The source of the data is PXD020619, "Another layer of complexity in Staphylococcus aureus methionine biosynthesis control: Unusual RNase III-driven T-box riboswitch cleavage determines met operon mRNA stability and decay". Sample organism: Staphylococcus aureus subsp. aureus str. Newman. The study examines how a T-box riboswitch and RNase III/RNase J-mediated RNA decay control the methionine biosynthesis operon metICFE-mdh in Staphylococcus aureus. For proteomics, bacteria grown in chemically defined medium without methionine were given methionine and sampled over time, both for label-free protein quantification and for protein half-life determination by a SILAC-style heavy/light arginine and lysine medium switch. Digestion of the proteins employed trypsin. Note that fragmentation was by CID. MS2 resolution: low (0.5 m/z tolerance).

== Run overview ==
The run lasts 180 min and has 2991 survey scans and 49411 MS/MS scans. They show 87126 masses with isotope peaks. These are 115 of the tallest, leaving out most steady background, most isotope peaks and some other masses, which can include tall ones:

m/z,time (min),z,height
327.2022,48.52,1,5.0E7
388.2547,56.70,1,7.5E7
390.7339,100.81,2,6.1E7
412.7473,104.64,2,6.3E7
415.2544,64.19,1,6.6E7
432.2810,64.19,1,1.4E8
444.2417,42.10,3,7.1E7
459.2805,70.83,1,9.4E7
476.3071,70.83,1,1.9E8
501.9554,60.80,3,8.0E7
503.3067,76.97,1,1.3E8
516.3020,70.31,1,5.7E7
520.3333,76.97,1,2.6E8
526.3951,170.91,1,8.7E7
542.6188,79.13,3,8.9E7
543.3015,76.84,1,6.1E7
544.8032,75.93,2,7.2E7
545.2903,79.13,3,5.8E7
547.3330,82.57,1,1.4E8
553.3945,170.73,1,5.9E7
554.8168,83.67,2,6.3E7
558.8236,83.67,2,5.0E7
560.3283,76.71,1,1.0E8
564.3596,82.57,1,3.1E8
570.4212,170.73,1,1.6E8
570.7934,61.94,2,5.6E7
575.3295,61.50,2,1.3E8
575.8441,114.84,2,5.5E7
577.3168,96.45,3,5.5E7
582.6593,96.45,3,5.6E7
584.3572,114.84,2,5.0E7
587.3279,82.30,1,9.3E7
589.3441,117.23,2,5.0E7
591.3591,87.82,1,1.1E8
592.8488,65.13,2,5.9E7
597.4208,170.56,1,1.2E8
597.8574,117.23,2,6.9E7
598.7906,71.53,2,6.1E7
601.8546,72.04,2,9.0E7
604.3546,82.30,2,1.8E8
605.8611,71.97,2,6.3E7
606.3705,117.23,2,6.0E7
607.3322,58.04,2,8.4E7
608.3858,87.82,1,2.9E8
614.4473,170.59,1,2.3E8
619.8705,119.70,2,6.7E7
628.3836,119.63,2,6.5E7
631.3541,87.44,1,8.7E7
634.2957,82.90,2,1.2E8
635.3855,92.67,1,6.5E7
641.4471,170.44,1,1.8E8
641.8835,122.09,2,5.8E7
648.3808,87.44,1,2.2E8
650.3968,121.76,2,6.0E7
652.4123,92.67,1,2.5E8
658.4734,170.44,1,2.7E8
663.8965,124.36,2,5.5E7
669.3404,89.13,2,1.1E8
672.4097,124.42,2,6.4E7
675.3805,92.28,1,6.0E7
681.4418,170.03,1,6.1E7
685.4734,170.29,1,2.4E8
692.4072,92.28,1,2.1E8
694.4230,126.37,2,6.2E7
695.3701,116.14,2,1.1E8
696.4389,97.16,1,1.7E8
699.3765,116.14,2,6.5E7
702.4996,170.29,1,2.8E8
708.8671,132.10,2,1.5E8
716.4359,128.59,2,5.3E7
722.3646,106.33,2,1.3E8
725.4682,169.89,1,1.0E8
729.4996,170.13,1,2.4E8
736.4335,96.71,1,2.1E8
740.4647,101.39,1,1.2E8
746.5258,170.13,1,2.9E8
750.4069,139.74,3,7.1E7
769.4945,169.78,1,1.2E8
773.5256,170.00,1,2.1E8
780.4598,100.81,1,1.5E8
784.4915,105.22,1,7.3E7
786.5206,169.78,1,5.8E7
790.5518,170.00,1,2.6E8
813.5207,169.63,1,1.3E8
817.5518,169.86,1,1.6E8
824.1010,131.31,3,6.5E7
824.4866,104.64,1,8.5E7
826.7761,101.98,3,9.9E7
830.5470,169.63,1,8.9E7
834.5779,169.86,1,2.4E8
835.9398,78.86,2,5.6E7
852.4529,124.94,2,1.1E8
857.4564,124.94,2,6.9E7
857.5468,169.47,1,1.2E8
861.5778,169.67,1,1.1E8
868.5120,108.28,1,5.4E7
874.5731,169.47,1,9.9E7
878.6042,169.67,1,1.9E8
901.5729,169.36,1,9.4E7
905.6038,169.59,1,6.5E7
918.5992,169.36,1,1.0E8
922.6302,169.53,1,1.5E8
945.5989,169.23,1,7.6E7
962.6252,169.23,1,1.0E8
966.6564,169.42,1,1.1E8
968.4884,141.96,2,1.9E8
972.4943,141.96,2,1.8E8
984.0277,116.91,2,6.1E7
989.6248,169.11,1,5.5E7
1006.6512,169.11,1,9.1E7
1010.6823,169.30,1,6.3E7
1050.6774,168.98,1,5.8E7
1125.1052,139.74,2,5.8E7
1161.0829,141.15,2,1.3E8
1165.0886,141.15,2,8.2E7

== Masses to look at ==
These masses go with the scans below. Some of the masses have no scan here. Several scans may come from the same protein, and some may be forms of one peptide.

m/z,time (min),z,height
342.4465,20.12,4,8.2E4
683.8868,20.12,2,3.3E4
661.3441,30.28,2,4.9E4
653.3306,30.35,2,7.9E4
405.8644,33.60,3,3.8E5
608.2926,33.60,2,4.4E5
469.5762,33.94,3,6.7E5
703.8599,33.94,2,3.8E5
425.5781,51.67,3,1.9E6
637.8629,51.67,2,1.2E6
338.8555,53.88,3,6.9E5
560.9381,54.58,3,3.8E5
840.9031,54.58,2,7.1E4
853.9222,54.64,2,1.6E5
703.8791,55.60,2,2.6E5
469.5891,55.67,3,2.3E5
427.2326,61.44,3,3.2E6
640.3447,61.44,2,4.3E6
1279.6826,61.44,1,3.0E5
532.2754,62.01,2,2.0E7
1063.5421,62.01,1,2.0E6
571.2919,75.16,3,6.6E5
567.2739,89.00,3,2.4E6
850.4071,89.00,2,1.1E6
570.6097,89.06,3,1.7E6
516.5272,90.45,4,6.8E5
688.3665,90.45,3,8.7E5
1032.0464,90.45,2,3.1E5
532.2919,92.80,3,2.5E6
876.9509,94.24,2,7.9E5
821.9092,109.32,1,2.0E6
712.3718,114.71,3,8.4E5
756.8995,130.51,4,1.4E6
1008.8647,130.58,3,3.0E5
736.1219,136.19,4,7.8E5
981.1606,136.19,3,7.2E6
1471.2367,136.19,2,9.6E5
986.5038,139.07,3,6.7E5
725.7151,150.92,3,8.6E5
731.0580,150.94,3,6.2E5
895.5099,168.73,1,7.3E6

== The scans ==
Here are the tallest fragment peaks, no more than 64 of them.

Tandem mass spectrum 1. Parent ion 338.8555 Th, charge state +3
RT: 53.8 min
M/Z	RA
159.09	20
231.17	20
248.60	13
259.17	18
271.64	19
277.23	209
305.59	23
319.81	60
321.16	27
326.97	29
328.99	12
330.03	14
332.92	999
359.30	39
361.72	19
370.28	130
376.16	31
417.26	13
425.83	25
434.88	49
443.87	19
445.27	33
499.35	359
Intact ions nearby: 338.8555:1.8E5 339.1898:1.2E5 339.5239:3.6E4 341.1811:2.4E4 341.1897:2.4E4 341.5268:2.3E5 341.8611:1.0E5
Assignments: 332.92 precursor-H2O(3+); 277.23 y5(2+); 370.28 y6(2+); 319.81 b5-H2O(2+); 359.30 y3; 445.27 b3-NH3; 376.16 b6-H2O(2+); 425.83 b7-H2O(2+); 159.09 imm W
Peptide: QFWGHLVK (firm)
Source protein: Probable malate:quinone oxidoreductase 2 (mqo2, P65424)

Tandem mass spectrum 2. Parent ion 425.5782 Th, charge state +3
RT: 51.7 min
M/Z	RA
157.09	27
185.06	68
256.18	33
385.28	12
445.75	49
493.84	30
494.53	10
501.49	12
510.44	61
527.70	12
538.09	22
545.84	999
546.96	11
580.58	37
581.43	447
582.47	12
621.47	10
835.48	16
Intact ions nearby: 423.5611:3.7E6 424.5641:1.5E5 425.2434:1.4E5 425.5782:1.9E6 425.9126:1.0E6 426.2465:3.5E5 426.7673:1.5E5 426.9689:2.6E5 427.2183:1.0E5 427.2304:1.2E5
Assignments: 545.84 y10(2+); 581.43 y11(2+); 185.06 b2; 157.09 a2
Peptide: IAAEGLVHVETK(+8) (firm)
Source protein: Elongation factor Ts (tsf, P64054)

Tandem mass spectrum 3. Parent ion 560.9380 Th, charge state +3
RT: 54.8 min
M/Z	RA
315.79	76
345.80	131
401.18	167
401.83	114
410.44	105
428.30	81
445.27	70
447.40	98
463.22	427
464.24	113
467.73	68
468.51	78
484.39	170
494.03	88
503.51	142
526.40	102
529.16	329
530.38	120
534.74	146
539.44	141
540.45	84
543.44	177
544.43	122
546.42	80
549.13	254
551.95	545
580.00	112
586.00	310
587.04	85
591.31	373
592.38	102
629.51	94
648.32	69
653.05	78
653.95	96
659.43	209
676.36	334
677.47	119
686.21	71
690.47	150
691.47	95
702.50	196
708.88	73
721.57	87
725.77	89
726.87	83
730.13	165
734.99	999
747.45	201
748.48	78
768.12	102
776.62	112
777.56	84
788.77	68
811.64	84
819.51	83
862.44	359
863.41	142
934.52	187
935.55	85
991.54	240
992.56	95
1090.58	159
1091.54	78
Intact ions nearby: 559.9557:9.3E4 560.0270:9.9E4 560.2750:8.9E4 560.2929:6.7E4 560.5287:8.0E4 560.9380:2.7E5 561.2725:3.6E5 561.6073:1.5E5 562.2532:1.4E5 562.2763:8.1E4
Assignments: 463.22 y4; 591.31 y5; 862.44 b7; 676.36 b5; 529.16 b4; 991.54 b8; 747.45 b6; 702.50 b12(2+); 934.52 y8; 1090.58 b9; 690.47 y6; 503.51 y9(2+); 863.41 b7 iso1; 345.80 y6(2+); 677.47 b5 iso1; 464.24 y4 iso1; 410.44 y7(2+); 768.12 b13(2+); 592.38 y5 iso1; 992.56 b8 iso1; 629.51 b11-H2O(2+); 935.55 y8 iso1; 819.51 y7; 1091.54 b9 iso1; 748.48 b6 iso1; 445.27 y4-H2O; 648.32 a5; 467.73 y8(2+)
Peptide: REENFADEVKGQMK (firm)
Source protein: Elongation factor Ts (tsf, P64054)

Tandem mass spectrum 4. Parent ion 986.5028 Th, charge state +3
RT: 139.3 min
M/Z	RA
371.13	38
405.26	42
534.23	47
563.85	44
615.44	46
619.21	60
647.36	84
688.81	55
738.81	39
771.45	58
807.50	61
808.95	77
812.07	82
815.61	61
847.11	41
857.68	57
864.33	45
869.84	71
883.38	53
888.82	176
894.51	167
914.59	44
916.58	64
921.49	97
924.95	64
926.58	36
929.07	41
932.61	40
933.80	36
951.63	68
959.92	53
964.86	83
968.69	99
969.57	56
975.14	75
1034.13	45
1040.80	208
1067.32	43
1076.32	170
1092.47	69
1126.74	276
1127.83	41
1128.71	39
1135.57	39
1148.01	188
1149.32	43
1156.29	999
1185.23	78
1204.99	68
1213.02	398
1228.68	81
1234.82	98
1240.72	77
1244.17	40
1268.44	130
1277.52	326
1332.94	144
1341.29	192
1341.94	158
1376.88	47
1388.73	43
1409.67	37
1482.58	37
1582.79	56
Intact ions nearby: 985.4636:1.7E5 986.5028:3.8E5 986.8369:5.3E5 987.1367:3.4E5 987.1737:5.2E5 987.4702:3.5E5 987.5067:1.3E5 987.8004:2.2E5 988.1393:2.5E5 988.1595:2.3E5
Assignments: 1156.29 y20(2+); 1213.02 y21(2+); 1277.52 y22(2+); 1126.74 y10; 1040.80 y18(2+); 1341.29 y23(2+); 888.82 y23-H2O(3+) or y23-NH3(3+); 1076.32 y19(2+); 894.51 y23(3+); 1268.44 y22-H2O(2+); 647.36 b5; 964.86 b16(2+); 812.07 y14(2+); 1240.72 y11; 869.84 y15(2+); 1092.47 b9; 916.58 b15(2+); 807.50 b6; 815.61 y7; 1376.88 y12; 534.23 b4; 615.44 y5; 914.59 y8; 563.85 y10(2+); 405.26 b3; 1127.83 y10 iso1; 1482.58 b12
Peptide: YLQEIC(cam)AVDQDFVK(+8)NPDVTVEAFLK(+8) (firm)
Source protein: Elongation factor Ts (tsf, P64054)

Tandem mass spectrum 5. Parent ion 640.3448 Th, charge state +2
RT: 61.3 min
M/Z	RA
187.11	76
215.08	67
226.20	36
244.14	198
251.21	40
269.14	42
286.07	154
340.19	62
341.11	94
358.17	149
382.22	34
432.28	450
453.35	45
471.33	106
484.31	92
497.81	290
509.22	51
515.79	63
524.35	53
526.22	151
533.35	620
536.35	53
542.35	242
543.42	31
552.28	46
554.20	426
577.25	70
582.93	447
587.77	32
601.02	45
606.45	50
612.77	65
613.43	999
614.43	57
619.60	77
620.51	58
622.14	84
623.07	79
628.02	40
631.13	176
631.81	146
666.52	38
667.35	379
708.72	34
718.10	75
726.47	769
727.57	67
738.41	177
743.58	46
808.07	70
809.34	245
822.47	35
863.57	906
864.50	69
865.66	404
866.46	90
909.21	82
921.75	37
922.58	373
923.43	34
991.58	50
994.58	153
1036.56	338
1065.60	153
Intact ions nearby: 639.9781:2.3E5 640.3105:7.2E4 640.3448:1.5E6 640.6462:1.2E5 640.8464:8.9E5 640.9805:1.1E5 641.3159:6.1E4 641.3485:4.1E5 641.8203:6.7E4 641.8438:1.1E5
Assignments: 613.43 y6; 863.57 y8; 726.47 y7; 533.35 y10(2+); 432.28 y8(2+); 582.93 y11(2+); 554.20 b5; 667.35 b6; 922.58 b9; 1036.56 b10; 497.81 y9(2+); 809.34 b8; 542.35 y5; 244.14 y2; 738.41 b7; 631.13 precursor-H2O(2+); 286.07 b3; 994.58 y9; 1065.60 y10; 526.22 a5; 358.17 y3; 471.33 y4; 341.11 y3-NH3; 187.11 a2; 864.50 y8 iso1; 727.57 y7 iso1; 215.08 b2; 340.19 y3-H2O; 614.43 y6 iso1; 536.35 b5-H2O; 524.35 y5-H2O; 453.35 y4-H2O; 226.20 y2-H2O; 923.43 b9 iso1; 543.42 y5 iso1
Peptide: DVAMHIAAINPK (firm)
Source protein: Elongation factor Ts (tsf, P64054)

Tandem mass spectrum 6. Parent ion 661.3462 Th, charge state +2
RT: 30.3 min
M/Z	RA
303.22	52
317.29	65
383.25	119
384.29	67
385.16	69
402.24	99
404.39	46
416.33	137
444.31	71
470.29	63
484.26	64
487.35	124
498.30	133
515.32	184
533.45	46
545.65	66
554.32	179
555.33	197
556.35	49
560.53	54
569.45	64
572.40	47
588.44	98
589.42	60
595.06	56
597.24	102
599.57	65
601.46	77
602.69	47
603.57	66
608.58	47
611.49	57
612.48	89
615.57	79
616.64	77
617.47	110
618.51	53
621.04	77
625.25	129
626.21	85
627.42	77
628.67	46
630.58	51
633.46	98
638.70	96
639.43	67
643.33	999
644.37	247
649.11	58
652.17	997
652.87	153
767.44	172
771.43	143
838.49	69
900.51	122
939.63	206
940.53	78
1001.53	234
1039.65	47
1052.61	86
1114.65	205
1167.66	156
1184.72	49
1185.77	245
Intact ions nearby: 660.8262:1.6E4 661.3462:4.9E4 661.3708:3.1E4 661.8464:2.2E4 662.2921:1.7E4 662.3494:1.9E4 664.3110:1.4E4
Assignments: 652.17 precursor-H2O(2+); 1185.77 y11; 1001.53 y9; 939.63 b9; 1114.65 y10; 555.33 y5; 767.44 b7; 1167.66 b11; 771.43 y7; 498.30 y4; 900.51 y8; 383.25 y3; 1052.61 b10; 940.53 b9 iso1; 303.22 b3-H2O; 556.35 y5 iso1; 404.39 b4-H2O; 533.45 b5-H2O
Peptide: K(+8)ALTETDGDIDK(+8) (firm)
Source protein: Elongation factor Ts (tsf, P64054)

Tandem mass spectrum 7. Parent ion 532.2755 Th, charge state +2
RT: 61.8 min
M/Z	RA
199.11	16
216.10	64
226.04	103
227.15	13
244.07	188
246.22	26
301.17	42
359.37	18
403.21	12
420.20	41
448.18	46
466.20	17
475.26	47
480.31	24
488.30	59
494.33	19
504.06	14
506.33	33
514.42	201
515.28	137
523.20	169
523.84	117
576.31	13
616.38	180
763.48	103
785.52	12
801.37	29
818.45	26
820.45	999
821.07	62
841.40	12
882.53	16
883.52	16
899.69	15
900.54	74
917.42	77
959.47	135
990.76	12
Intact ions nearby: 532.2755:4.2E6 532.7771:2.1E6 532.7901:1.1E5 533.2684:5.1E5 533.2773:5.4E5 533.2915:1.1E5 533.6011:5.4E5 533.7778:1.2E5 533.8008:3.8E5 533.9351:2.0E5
Assignments: 820.45 y7; 244.07 b2; 616.38 y5; 523.20 precursor-H2O(2+); 763.48 y6; 226.04 b2-H2O; 917.42 b8; 900.54 b8-NH3; 216.10 a2; 488.30 y4; 475.26 y8(2+); 448.18 b4; 301.17 b3; 420.20 a4; 801.37 b7-NH3; 246.22 y2; 818.45 b7
Peptide: NEGFQELVK (firm)
Source protein: Elongation factor Ts (tsf, P64054)

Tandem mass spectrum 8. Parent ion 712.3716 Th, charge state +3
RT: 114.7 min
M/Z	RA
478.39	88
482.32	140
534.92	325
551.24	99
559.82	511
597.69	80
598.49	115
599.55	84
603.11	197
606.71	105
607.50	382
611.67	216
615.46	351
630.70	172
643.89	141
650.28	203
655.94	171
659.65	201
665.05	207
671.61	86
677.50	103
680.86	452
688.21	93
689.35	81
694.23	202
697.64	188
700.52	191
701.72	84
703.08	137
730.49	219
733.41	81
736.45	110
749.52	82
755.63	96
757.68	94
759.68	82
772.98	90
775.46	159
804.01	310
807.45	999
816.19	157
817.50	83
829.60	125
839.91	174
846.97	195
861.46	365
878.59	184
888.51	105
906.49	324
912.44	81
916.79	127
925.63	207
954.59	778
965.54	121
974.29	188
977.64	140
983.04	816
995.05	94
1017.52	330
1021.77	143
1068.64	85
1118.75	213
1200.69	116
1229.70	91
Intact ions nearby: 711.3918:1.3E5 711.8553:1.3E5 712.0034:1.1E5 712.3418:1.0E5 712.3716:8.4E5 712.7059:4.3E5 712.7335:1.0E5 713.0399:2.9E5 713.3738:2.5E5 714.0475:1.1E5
Assignments: 807.45 y7; 983.04 y17(2+); 559.82 y10(2+); 680.86 y12(2+); 607.50 y5; 861.46 y15(2+); 615.46 b11(2+); 1017.52 b9; 906.49 y8; 804.01 y14(2+); 730.49 y13(2+); 1118.75 y10; 665.05 b12(2+); 925.63 y16(2+); 655.94 y17(3+) or b12-H2O(2+); 775.46 b7; 1021.77 y9; 829.60 b15(2+); 888.51 y8-H2O; 995.05 b18(2+); 1229.70 b11; 478.39 y4
Peptide: AVDQDFVKNPDVTVEAFLK (firm)
Source protein: Elongation factor Ts (tsf, P64054)

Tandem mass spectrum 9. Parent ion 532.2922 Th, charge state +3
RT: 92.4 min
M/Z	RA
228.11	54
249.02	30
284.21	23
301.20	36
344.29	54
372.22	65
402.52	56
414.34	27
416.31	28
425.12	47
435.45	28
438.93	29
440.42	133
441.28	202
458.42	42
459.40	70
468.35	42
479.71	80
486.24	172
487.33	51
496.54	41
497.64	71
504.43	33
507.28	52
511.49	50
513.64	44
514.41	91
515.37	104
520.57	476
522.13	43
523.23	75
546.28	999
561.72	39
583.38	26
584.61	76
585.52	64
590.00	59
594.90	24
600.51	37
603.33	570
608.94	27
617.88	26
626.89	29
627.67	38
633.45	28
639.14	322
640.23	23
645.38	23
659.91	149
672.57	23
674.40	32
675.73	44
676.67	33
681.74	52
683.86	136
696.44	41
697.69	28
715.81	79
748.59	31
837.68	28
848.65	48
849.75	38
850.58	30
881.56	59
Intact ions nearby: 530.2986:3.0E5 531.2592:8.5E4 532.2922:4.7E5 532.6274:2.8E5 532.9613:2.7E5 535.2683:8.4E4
Assignments: 546.28 y9(2+); 603.33 y10(2+); 441.28 y7(2+); 486.24 b4-H2O; 659.91 y11(2+); 440.42 y11(3+); 881.56 y7; 487.33 b4-H2O iso1; 284.21 y2
Peptide: EFINPLPHISYVR(+10) (firm)
Source protein: Probable malate:quinone oxidoreductase 2 (mqo2, P65424)

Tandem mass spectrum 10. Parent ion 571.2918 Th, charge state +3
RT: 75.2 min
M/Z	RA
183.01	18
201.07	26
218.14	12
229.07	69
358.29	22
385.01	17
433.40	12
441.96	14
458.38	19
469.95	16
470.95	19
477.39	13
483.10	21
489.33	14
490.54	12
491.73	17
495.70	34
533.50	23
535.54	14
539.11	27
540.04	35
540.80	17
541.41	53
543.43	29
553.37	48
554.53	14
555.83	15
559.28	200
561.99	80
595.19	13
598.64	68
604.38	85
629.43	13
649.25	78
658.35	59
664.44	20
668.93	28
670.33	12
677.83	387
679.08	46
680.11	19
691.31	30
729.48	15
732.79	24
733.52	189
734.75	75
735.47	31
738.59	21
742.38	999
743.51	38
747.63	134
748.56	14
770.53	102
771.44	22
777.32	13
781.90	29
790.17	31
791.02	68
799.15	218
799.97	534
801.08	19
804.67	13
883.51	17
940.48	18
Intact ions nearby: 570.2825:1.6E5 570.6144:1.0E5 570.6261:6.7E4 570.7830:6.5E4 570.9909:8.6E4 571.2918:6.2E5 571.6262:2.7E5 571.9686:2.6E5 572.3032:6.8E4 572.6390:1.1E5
Assignments: 742.38 y13(2+); 799.97 y14(2+); 677.83 y12(2+); 733.52 y13-H2O(2+); 770.53 b14-H2O(2+); 649.25 y11(2+); 229.07 b2; 541.41 y9(2+); 201.07 a2; 358.29 b3; 664.44 y5
Peptide: IDEGTDVNFGELTR(+10)K(+8) (firm)
Source protein: Probable malate:quinone oxidoreductase 2 (mqo2, P65424)

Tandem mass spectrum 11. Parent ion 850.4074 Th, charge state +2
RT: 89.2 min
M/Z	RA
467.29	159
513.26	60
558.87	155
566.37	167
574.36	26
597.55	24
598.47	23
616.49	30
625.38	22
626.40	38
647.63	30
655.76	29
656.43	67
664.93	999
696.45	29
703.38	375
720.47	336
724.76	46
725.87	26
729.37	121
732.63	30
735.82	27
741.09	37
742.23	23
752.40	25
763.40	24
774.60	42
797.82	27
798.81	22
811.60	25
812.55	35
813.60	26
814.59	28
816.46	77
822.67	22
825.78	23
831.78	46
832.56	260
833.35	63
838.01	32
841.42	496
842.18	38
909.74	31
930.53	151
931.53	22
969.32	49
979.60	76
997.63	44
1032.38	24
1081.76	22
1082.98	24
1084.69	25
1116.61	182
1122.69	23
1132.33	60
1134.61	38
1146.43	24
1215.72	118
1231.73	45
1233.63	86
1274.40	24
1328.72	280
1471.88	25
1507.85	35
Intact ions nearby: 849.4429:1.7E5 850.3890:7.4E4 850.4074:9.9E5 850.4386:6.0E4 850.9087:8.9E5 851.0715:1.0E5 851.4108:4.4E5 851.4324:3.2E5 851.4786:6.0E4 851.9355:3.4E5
Assignments: 664.93 y10(2+); 841.42 precursor-H2O(2+); 703.38 y5; 720.47 y11-H2O(2+); 1328.72 y10; 1116.61 y8; 566.37 y4; 467.29 y3; 558.87 y8(2+); 930.53 y7; 729.37 y11(2+); 1215.72 b10-H2O; 1233.63 b10; 816.46 y6; 979.60 b8-H2O; 1231.73 y9; 997.63 b8; 1134.61 b9; 616.49 y9(2+); 752.40 b6-H2O; 931.53 y7 iso1
Peptide: EIEPDWNIHVYER (firm)
Source protein: Probable malate:quinone oxidoreductase 2 (mqo2, P65424)

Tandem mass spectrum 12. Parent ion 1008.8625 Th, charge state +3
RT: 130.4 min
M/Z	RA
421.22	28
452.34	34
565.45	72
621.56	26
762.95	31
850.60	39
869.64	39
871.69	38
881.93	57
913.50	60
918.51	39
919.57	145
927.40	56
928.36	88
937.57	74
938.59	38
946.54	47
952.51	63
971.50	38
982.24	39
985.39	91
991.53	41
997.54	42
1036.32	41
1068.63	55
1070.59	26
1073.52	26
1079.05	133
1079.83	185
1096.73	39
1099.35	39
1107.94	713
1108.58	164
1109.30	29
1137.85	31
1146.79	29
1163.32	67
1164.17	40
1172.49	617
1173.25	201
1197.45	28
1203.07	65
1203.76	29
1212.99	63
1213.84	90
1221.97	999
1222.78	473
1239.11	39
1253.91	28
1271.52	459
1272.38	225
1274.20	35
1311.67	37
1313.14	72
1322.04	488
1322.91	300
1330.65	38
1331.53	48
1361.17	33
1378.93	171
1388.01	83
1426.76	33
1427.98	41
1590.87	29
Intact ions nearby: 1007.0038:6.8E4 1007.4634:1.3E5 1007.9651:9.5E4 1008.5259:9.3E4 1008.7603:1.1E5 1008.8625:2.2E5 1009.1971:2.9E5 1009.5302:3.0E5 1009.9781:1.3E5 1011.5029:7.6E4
Assignments: 1221.97 y23(2+); 1107.94 y21(2+); 1172.49 y11 or y22(2+); 1322.04 y25(2+); 1271.52 y24(2+); 1079.05 y20(2+); 985.39 y18(2+) or y9-NH3; 937.57 b10-H2O; 565.45 b6-H2O; 1427.98 y27(2+); 850.60 b9-H2O; 869.64 b17(2+); 938.59 b10-H2O iso1; 871.69 y8; 762.95 y14(2+); 621.56 y6; 1073.52 y10
Peptide: IGVLTVVEGSTDEEAAR(+10)DVAMHIAAINPK(+8) (firm)
Source protein: Elongation factor Ts (tsf, P64054)

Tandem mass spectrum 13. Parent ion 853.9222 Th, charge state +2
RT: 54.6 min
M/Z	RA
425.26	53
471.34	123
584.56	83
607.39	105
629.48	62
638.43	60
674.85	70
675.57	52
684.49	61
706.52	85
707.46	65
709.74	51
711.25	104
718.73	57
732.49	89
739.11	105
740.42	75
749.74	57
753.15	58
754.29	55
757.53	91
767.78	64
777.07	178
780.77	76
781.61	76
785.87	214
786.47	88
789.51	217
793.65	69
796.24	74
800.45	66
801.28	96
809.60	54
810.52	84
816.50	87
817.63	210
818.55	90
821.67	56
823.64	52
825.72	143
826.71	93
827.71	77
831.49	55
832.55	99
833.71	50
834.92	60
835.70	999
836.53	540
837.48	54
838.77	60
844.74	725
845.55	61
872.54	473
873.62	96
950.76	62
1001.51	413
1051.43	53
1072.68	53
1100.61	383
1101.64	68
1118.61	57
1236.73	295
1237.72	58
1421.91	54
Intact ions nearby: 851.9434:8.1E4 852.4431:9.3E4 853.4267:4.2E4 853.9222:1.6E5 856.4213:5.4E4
Assignments: 835.70 y7; 844.74 precursor-H2O(2+); 836.53 y7 iso1; 872.54 b7; 1001.51 b8; 1100.61 b9; 1236.73 b10; 817.63 y7-H2O; 777.07 b13(2+); 471.34 y4; 607.39 y5; 873.62 b7 iso1; 757.53 b6; 706.52 y6; 740.42 b6-NH3; 1101.64 b9 iso1; 1237.72 b10 iso1; 1421.91 b12; 1072.68 a9; 425.26 b3
Peptide: R(+10)EENFADEVK(+8)GQMK(+8) (firm)
Source protein: Elongation factor Ts (tsf, P64054)

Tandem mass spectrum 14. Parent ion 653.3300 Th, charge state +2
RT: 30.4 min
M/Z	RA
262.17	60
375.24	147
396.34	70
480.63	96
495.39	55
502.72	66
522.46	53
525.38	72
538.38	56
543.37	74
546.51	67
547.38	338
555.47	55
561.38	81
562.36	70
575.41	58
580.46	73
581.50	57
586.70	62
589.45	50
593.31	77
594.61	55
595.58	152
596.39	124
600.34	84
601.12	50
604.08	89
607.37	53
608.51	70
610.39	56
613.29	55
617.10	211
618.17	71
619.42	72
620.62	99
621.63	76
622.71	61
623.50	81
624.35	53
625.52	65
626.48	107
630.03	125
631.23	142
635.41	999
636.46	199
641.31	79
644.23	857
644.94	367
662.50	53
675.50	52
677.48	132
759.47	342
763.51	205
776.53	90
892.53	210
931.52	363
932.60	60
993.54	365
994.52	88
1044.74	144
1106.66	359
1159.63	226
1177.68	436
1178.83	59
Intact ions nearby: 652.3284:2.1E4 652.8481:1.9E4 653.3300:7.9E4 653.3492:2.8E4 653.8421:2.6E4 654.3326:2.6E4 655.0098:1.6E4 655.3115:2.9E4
Assignments: 644.23 precursor-H2O(2+); 1177.68 y11; 993.54 y9; 931.52 b9; 1106.66 y10; 759.47 b7; 547.38 y5; 1159.63 b11; 892.53 y8; 763.51 y7; 375.24 y3; 1044.74 b10; 626.48 b6-H2O; 994.52 y9 iso1; 543.37 b5; 525.38 b5-H2O; 396.34 b4-H2O; 262.17 y2; 932.60 b9 iso1; 1178.83 y11 iso1; 662.50 y6; 589.45 y11(2+)
Peptide: KALTETDGDIDK (firm)
Source protein: Elongation factor Ts (tsf, P64054)

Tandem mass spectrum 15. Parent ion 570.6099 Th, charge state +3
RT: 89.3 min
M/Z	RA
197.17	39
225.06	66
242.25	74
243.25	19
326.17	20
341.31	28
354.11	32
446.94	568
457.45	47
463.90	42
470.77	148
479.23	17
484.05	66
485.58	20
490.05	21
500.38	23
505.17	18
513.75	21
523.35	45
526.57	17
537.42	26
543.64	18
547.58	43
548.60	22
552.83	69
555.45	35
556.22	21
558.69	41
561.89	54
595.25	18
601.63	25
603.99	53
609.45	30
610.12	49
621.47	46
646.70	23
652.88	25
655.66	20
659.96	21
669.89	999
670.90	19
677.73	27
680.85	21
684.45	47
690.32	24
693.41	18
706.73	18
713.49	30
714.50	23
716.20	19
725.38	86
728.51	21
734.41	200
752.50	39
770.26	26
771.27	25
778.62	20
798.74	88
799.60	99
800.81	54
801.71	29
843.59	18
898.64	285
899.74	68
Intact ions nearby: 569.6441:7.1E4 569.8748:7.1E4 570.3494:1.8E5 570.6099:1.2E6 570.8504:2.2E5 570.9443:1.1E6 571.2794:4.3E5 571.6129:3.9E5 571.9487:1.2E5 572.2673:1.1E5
Compared with scan 11, the neutral mass is about 10.01 Da heavier. Moved by the same mass, divided by the ion's charge: that scan's y5 to 713.49, y9(2+) to 621.47, y10(2+) to 669.89, y11(2+) to 734.41.
Assignments: 669.89 y10(2+); 446.94 y10(3+); 734.41 y11(2+); 470.77 y7(2+); 725.38 y11-H2O(2+); 621.47 y9(2+); 713.49 y5; 770.26 b6
Peptide: EIEPDWNIHVYER(+10) (fair)
Source protein: Probable malate:quinone oxidoreductase 2 (mqo2, P65424), if the peptide is right

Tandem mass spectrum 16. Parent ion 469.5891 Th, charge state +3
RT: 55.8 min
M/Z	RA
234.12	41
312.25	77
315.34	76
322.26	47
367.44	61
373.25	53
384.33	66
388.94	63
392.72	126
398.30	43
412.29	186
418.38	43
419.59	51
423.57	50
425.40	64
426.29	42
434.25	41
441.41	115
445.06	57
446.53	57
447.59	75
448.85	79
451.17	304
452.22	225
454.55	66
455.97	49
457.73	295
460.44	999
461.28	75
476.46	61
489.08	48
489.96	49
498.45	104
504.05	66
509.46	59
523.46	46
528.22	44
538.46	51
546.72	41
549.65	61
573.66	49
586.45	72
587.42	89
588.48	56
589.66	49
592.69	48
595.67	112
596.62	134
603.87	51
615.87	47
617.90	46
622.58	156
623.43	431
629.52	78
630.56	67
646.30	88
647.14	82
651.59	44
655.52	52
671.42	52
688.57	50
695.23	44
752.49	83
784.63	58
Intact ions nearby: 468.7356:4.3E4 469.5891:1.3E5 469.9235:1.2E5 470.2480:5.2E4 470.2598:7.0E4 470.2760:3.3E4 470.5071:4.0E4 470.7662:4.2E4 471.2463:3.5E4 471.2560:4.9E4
Assignments: 623.43 y5; 457.73 b8-H2O(2+) or b8-NH3(2+); 412.29 b4; 392.72 b7(2+); 441.41 y7(2+); 595.67 y10-H2O(2+); 498.45 y8(2+) or a5; 587.42 b10(2+); 752.49 y6; 476.46 y4; 784.63 b7; 655.52 b6; 234.12 y2
Peptide: AKVINEEFEISK (firm)
Source protein: Probable malate:quinone oxidoreductase 2 (mqo2, P65424)

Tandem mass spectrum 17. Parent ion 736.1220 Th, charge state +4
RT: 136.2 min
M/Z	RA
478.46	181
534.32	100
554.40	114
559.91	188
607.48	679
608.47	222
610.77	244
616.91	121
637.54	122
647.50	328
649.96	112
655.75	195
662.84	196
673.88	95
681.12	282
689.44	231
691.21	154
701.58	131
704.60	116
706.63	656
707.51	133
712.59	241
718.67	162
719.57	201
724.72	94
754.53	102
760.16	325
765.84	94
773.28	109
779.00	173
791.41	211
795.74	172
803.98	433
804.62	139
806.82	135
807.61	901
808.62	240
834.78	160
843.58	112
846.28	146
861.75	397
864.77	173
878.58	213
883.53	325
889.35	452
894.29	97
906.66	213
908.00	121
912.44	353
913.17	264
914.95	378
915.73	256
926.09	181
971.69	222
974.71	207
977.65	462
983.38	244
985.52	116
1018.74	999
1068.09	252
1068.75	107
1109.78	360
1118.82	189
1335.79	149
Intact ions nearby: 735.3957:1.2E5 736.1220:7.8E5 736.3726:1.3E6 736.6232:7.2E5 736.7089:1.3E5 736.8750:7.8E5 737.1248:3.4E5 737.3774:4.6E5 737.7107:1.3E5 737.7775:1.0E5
Relative to scan 4, this peptide measures about 16.03 Da lighter. The peaks in common include that scan's b4 and b5. Moved by the same mass, divided by the ion's charge: scan 4's y15(2+) to 861.75, y23(3+) to 889.35.
Assignments: 1018.74 b17(2+); 807.61 y7; 607.48 y5; 706.63 y6; 977.65 b8; 889.35 y23(3+); 861.75 y15(2+); 1109.78 b19-H2O(2+); 912.44 b15(2+); 647.50 b5; 681.12 y12(2+); 1068.09 b18(2+) or y19(2+); 983.38 y17(2+); 808.62 y7 iso1; 608.47 y5 iso1; 906.66 y8; 878.58 b7; 791.41 b13(2+); 1118.82 y10 or b19(2+); 559.91 y10(2+); 478.46 y4; 1335.79 b11; 707.51 y6 iso1; 534.32 b4
Peptide: YLQEIC(cam)AVDQDFVKNPDVTVEAFLK (firm)
Source protein: Elongation factor Ts (tsf, P64054)

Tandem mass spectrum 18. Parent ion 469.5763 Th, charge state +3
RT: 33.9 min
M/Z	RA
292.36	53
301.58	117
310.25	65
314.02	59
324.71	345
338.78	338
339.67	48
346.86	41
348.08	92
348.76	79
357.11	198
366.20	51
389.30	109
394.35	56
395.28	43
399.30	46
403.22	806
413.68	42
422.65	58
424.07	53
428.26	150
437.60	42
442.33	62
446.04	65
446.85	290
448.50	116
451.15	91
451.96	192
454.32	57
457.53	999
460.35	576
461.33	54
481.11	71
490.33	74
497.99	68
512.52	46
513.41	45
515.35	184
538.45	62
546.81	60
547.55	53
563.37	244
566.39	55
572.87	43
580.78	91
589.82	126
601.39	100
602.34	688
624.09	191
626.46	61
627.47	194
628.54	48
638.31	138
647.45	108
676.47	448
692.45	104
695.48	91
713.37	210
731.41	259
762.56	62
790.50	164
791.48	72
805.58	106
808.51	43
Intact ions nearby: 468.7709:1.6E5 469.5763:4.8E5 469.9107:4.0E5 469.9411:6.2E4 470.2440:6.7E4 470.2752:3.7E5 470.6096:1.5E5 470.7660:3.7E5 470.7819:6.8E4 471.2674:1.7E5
Assignments: 403.22 b7(2+); 602.34 y5; 676.47 b6; 338.78 b6(2+); 446.85 b8(2+); 731.41 y6; 563.37 b5; 713.37 y6-H2O; 515.35 y4; 428.26 y3; 589.82 y10(2+); 647.45 y11(2+); 805.58 b7; 490.33 b9(2+); 366.20 y6(2+)
Peptide: LDR(+10)PAIESSNER(+10) (firm)
Source protein: Probable malate:quinone oxidoreductase 2 (mqo2, P65424)

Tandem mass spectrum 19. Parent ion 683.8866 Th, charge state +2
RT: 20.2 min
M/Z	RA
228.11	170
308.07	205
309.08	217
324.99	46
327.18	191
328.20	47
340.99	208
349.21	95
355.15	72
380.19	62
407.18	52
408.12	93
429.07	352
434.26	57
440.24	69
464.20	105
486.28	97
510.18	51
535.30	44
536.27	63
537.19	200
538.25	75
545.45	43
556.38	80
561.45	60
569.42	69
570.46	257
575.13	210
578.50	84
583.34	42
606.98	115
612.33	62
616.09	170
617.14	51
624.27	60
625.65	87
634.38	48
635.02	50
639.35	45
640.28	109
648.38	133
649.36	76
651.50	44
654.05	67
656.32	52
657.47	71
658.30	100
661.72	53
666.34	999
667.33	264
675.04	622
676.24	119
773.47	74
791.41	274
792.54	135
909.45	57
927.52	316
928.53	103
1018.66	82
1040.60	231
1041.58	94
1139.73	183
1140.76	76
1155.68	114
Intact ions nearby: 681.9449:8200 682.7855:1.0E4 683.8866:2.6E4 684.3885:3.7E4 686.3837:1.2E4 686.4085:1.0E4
Assignments: 675.04 precursor-H2O(2+); 927.52 y8; 791.41 y7; 570.46 y10(2+); 1040.60 y9; 327.18 b3; 1139.73 y10; 228.11 b2; 792.54 b7; 606.98 b11(2+); 1155.68 b10; 464.20 y8(2+); 928.53 y8 iso1; 658.30 y6-H2O; 349.21 y3; 1041.58 y9 iso1; 578.50 b10(2+); 1018.66 b9; 1140.76 y10 iso1; 773.47 y7-H2O; 440.24 b4; 909.45 y8-H2O; 634.38 y11(2+)
Peptide: VQVIK(+8)DTPEHGK(+8) (firm)
Source protein: Probable malate:quinone oxidoreductase 2 (mqo2, P65424)

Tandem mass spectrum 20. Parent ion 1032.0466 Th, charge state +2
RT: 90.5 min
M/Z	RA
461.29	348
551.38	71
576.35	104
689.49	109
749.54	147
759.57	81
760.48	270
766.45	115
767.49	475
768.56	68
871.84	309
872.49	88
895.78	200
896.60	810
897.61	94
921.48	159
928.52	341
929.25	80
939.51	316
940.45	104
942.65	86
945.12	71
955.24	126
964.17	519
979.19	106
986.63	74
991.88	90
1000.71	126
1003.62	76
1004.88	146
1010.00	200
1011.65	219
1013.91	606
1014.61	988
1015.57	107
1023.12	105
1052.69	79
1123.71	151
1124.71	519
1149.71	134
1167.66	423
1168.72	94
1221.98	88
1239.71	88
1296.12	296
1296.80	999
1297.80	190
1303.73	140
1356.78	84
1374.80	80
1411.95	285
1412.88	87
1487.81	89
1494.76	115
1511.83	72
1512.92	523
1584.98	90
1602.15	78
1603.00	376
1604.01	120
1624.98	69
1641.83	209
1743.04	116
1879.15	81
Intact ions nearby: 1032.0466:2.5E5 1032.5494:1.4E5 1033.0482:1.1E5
Compared with scan 6, this peptide measures about 741.40 Da heavier. Recurring here: scan 6's b7, b9, b10 and b11. Shifted by that mass: scan 6's y3 to 1124.71 (y9 here), y4 to 1239.71 (y10 here), y5 to 1296.80 (y11 here), y7 to 1512.92 (y13 here), y8 to 1641.83 (y14 here).
Assignments: 1296.80 y11; 896.60 y7; 1512.92 y13; 964.17 y17(2+); 1124.71 y9; 767.49 b7; 1167.66 b11; 1603.00 b15; 461.29 y3; 928.52 y16(2+); 939.51 b9; 871.84 y15(2+); 1411.95 y12; 760.48 y6; 1011.65 y8; 1641.83 y14; 1297.80 y11 iso1; 921.48 b9-H2O; 749.54 b7-H2O; 1303.73 b12; 1149.71 b11-H2O; 955.24 y17-H2O(2+); 1604.01 b15 iso1; 1743.04 y15; 1494.76 y13-H2O; 689.49 y5; 1023.12 precursor-H2O(2+); 940.45 b9 iso1; 576.35 y4; 1168.72 b11 iso1; 897.61 y7 iso1; 1584.98 b15-H2O; 1487.81 b14; 1239.71 y10; 1412.88 y12 iso1; 1356.78 b13-H2O; 1879.15 b17; 1374.80 b13; 1052.69 b10; 551.38 b5; 1624.98 y14-NH3; 768.56 b7 iso1
Peptide: K(+8)ALTETDGDIDK(+8)AIDYLR(+10) (firm)
Source protein: Elongation factor Ts (tsf, P64054)

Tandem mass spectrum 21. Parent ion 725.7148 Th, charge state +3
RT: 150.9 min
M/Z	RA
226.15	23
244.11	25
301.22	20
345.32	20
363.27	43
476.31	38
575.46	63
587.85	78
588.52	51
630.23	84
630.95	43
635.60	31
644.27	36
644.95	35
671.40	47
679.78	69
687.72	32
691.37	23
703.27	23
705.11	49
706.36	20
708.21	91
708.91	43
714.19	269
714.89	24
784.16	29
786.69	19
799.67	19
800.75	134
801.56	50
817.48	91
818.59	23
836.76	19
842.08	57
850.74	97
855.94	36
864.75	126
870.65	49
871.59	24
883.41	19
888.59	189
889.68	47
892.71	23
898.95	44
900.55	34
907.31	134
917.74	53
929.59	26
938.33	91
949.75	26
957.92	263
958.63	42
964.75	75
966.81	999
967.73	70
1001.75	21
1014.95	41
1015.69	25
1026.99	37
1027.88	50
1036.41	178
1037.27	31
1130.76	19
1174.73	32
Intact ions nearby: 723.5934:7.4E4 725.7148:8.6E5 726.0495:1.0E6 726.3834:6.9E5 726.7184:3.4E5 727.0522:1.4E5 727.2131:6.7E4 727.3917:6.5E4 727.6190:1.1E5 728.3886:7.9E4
Assignments: 966.81 y17(2+); 957.92 y17-H2O(2+) or y17-NH3(2+); 888.59 y8; 907.31 b16(2+); 800.75 y14(2+); 864.75 y15(2+); 850.74 b15(2+); 938.33 y16(2+); 817.48 y7; 630.23 y11(2+); 587.85 b10(2+); 964.75 b17(2+); 575.46 y5; 870.65 y8-H2O; 889.68 y8 iso1; 363.27 y3; 476.31 y4; 900.55 b8-NH3; 1174.73 b10; 244.11 b2; 226.15 b2-H2O; 1001.75 y9; 345.32 y3-H2O; 301.22 b3; 1130.76 y10
Peptide: NEGFQELVKEIANQVLDTK (firm)
Source protein: Elongation factor Ts (tsf, P64054)

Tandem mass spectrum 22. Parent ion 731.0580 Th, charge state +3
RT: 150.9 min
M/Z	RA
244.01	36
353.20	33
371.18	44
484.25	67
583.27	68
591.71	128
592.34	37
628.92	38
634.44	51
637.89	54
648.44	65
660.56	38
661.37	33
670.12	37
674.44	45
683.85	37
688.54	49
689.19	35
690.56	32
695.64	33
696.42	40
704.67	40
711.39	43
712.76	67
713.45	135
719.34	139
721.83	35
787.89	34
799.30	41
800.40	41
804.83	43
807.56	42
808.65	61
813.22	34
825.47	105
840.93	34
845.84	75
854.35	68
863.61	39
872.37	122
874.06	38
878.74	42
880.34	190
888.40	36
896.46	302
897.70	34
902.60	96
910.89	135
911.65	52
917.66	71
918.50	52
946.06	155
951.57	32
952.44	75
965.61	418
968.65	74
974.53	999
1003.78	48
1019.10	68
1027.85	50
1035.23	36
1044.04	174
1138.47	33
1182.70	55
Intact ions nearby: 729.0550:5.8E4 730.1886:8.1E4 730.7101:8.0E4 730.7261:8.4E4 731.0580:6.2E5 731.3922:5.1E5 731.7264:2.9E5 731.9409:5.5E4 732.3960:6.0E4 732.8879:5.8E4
Against scan 21, this peptide measures about 16.03 Da heavier. The peaks in common include scan 21's b2. Moved by the same mass, divided by the ion's charge: that scan's y11(2+) to 637.89, y15(2+) to 872.37, y16(2+) to 946.06, y17(2+) to 974.53.
Assignments: 974.53 y17(2+); 965.61 y17-H2O(2+); 896.46 y8; 946.06 y16(2+); 910.89 b16(2+); 591.71 b10(2+); 872.37 y15(2+); 825.47 y7; 968.65 b17(2+); 1019.10 b18(2+); 484.25 y4; 648.44 b11(2+); 1182.70 b10; 637.89 y11(2+); 371.18 y3; 711.39 y6; 683.85 b12(2+); 244.01 b2; 1138.47 y10
Peptide: NEGFQELVK(+8)EIANQVLDTK(+8) (firm)
Source protein: Elongation factor Ts (tsf, P64054)

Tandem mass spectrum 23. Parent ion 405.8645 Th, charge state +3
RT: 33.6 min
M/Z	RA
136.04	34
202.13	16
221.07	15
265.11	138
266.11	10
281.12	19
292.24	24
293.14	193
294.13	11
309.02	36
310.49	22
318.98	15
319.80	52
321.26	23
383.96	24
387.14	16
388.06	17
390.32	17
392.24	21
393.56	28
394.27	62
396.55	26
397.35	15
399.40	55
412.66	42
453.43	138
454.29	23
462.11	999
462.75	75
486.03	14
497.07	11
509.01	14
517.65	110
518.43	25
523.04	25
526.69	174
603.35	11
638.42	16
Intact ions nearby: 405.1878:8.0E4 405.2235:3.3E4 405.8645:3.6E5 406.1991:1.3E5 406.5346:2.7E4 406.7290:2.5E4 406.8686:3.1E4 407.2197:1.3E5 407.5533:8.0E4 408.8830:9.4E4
Assignments: 462.11 y8(2+); 293.14 b2; 526.69 y9(2+); 453.43 y8-H2O(2+); 265.11 a2; 517.65 y9-H2O(2+); 319.80 y5(2+); 412.66 y7(2+); 321.26 y2; 392.24 b3
Peptide: YEVGEGMEK(+8)R(+10) (firm)
Source protein: Elongation factor Ts (tsf, P64054)

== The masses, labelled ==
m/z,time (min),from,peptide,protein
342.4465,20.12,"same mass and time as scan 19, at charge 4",VQVIK(+8)DTPEHGK(+8),mqo2
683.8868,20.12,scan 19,VQVIK(+8)DTPEHGK(+8),mqo2
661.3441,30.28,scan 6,K(+8)ALTETDGDIDK(+8),tsf
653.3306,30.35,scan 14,KALTETDGDIDK,tsf
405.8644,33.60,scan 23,YEVGEGMEK(+8)R(+10),tsf
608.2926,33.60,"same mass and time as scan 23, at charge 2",YEVGEGMEK(+8)R(+10),tsf
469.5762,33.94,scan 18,LDR(+10)PAIESSNER(+10),mqo2
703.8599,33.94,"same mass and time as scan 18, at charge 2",LDR(+10)PAIESSNER(+10),mqo2
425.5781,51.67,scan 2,IAAEGLVHVETK(+8),tsf
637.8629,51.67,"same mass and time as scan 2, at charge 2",IAAEGLVHVETK(+8),tsf
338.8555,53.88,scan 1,QFWGHLVK,mqo2
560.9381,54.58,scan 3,REENFADEVKGQMK,tsf
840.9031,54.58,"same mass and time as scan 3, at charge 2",REENFADEVKGQMK,tsf
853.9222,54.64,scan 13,R(+10)EENFADEVK(+8)GQMK(+8),tsf
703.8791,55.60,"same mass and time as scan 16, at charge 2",AKVINEEFEISK,mqo2
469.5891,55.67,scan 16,AKVINEEFEISK,mqo2
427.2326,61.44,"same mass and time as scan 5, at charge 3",DVAMHIAAINPK,tsf
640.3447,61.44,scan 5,DVAMHIAAINPK,tsf
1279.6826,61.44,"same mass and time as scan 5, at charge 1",DVAMHIAAINPK,tsf
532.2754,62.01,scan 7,NEGFQELVK,tsf
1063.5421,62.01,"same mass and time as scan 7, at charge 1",NEGFQELVK,tsf
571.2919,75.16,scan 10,IDEGTDVNFGELTR(+10)K(+8),mqo2
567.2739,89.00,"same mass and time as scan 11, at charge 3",EIEPDWNIHVYER,mqo2
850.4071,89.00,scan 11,EIEPDWNIHVYER,mqo2
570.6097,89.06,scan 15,EIEPDWNIHVYER(+10) (uncertain),"mqo2, if the peptide is right"
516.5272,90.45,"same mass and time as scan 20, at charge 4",K(+8)ALTETDGDIDK(+8)AIDYLR(+10),tsf
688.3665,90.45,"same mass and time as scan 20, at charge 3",K(+8)ALTETDGDIDK(+8)AIDYLR(+10),tsf
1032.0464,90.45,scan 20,K(+8)ALTETDGDIDK(+8)AIDYLR(+10),tsf
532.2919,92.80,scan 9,EFINPLPHISYVR(+10),mqo2
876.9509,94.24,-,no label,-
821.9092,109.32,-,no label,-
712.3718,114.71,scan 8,AVDQDFVKNPDVTVEAFLK,tsf
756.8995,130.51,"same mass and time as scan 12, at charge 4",IGVLTVVEGSTDEEAAR(+10)DVAMHIAAINPK(+8),tsf
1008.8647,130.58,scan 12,IGVLTVVEGSTDEEAAR(+10)DVAMHIAAINPK(+8),tsf
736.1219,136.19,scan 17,YLQEIC(cam)AVDQDFVKNPDVTVEAFLK,tsf
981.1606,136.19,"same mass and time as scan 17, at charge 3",YLQEIC(cam)AVDQDFVKNPDVTVEAFLK,tsf
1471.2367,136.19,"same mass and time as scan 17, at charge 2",YLQEIC(cam)AVDQDFVKNPDVTVEAFLK,tsf
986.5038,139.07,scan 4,YLQEIC(cam)AVDQDFVK(+8)NPDVTVEAFLK(+8),tsf
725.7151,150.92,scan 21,NEGFQELVKEIANQVLDTK,tsf
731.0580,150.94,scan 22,NEGFQELVK(+8)EIANQVLDTK(+8),tsf
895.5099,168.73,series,"probably a PEG-type polymer or detergent, in a series 44.026 Da apart in neutral mass",-

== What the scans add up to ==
- Scans 1, 9, 10, 11, 16, 18 and 19: 7 peptides of Probable malate:quinone oxidoreductase 2 (mqo2, P65424). These scans cover residues 27-51, 80-99, 108-120, 176-190 and 398-409 of its 498 residues. Scan 15 may belong here too.
- Scans 2, 3, 4, 5, 6, 7, 8, 12, 13, 14, 17, 20, 21, 22 and 23: 11 peptides of Elongation factor Ts (tsf, P64054). These scans cover residues 25-42, 56-67, 86-104, 163-191, 235-259 and 271-293 of its 293 residues.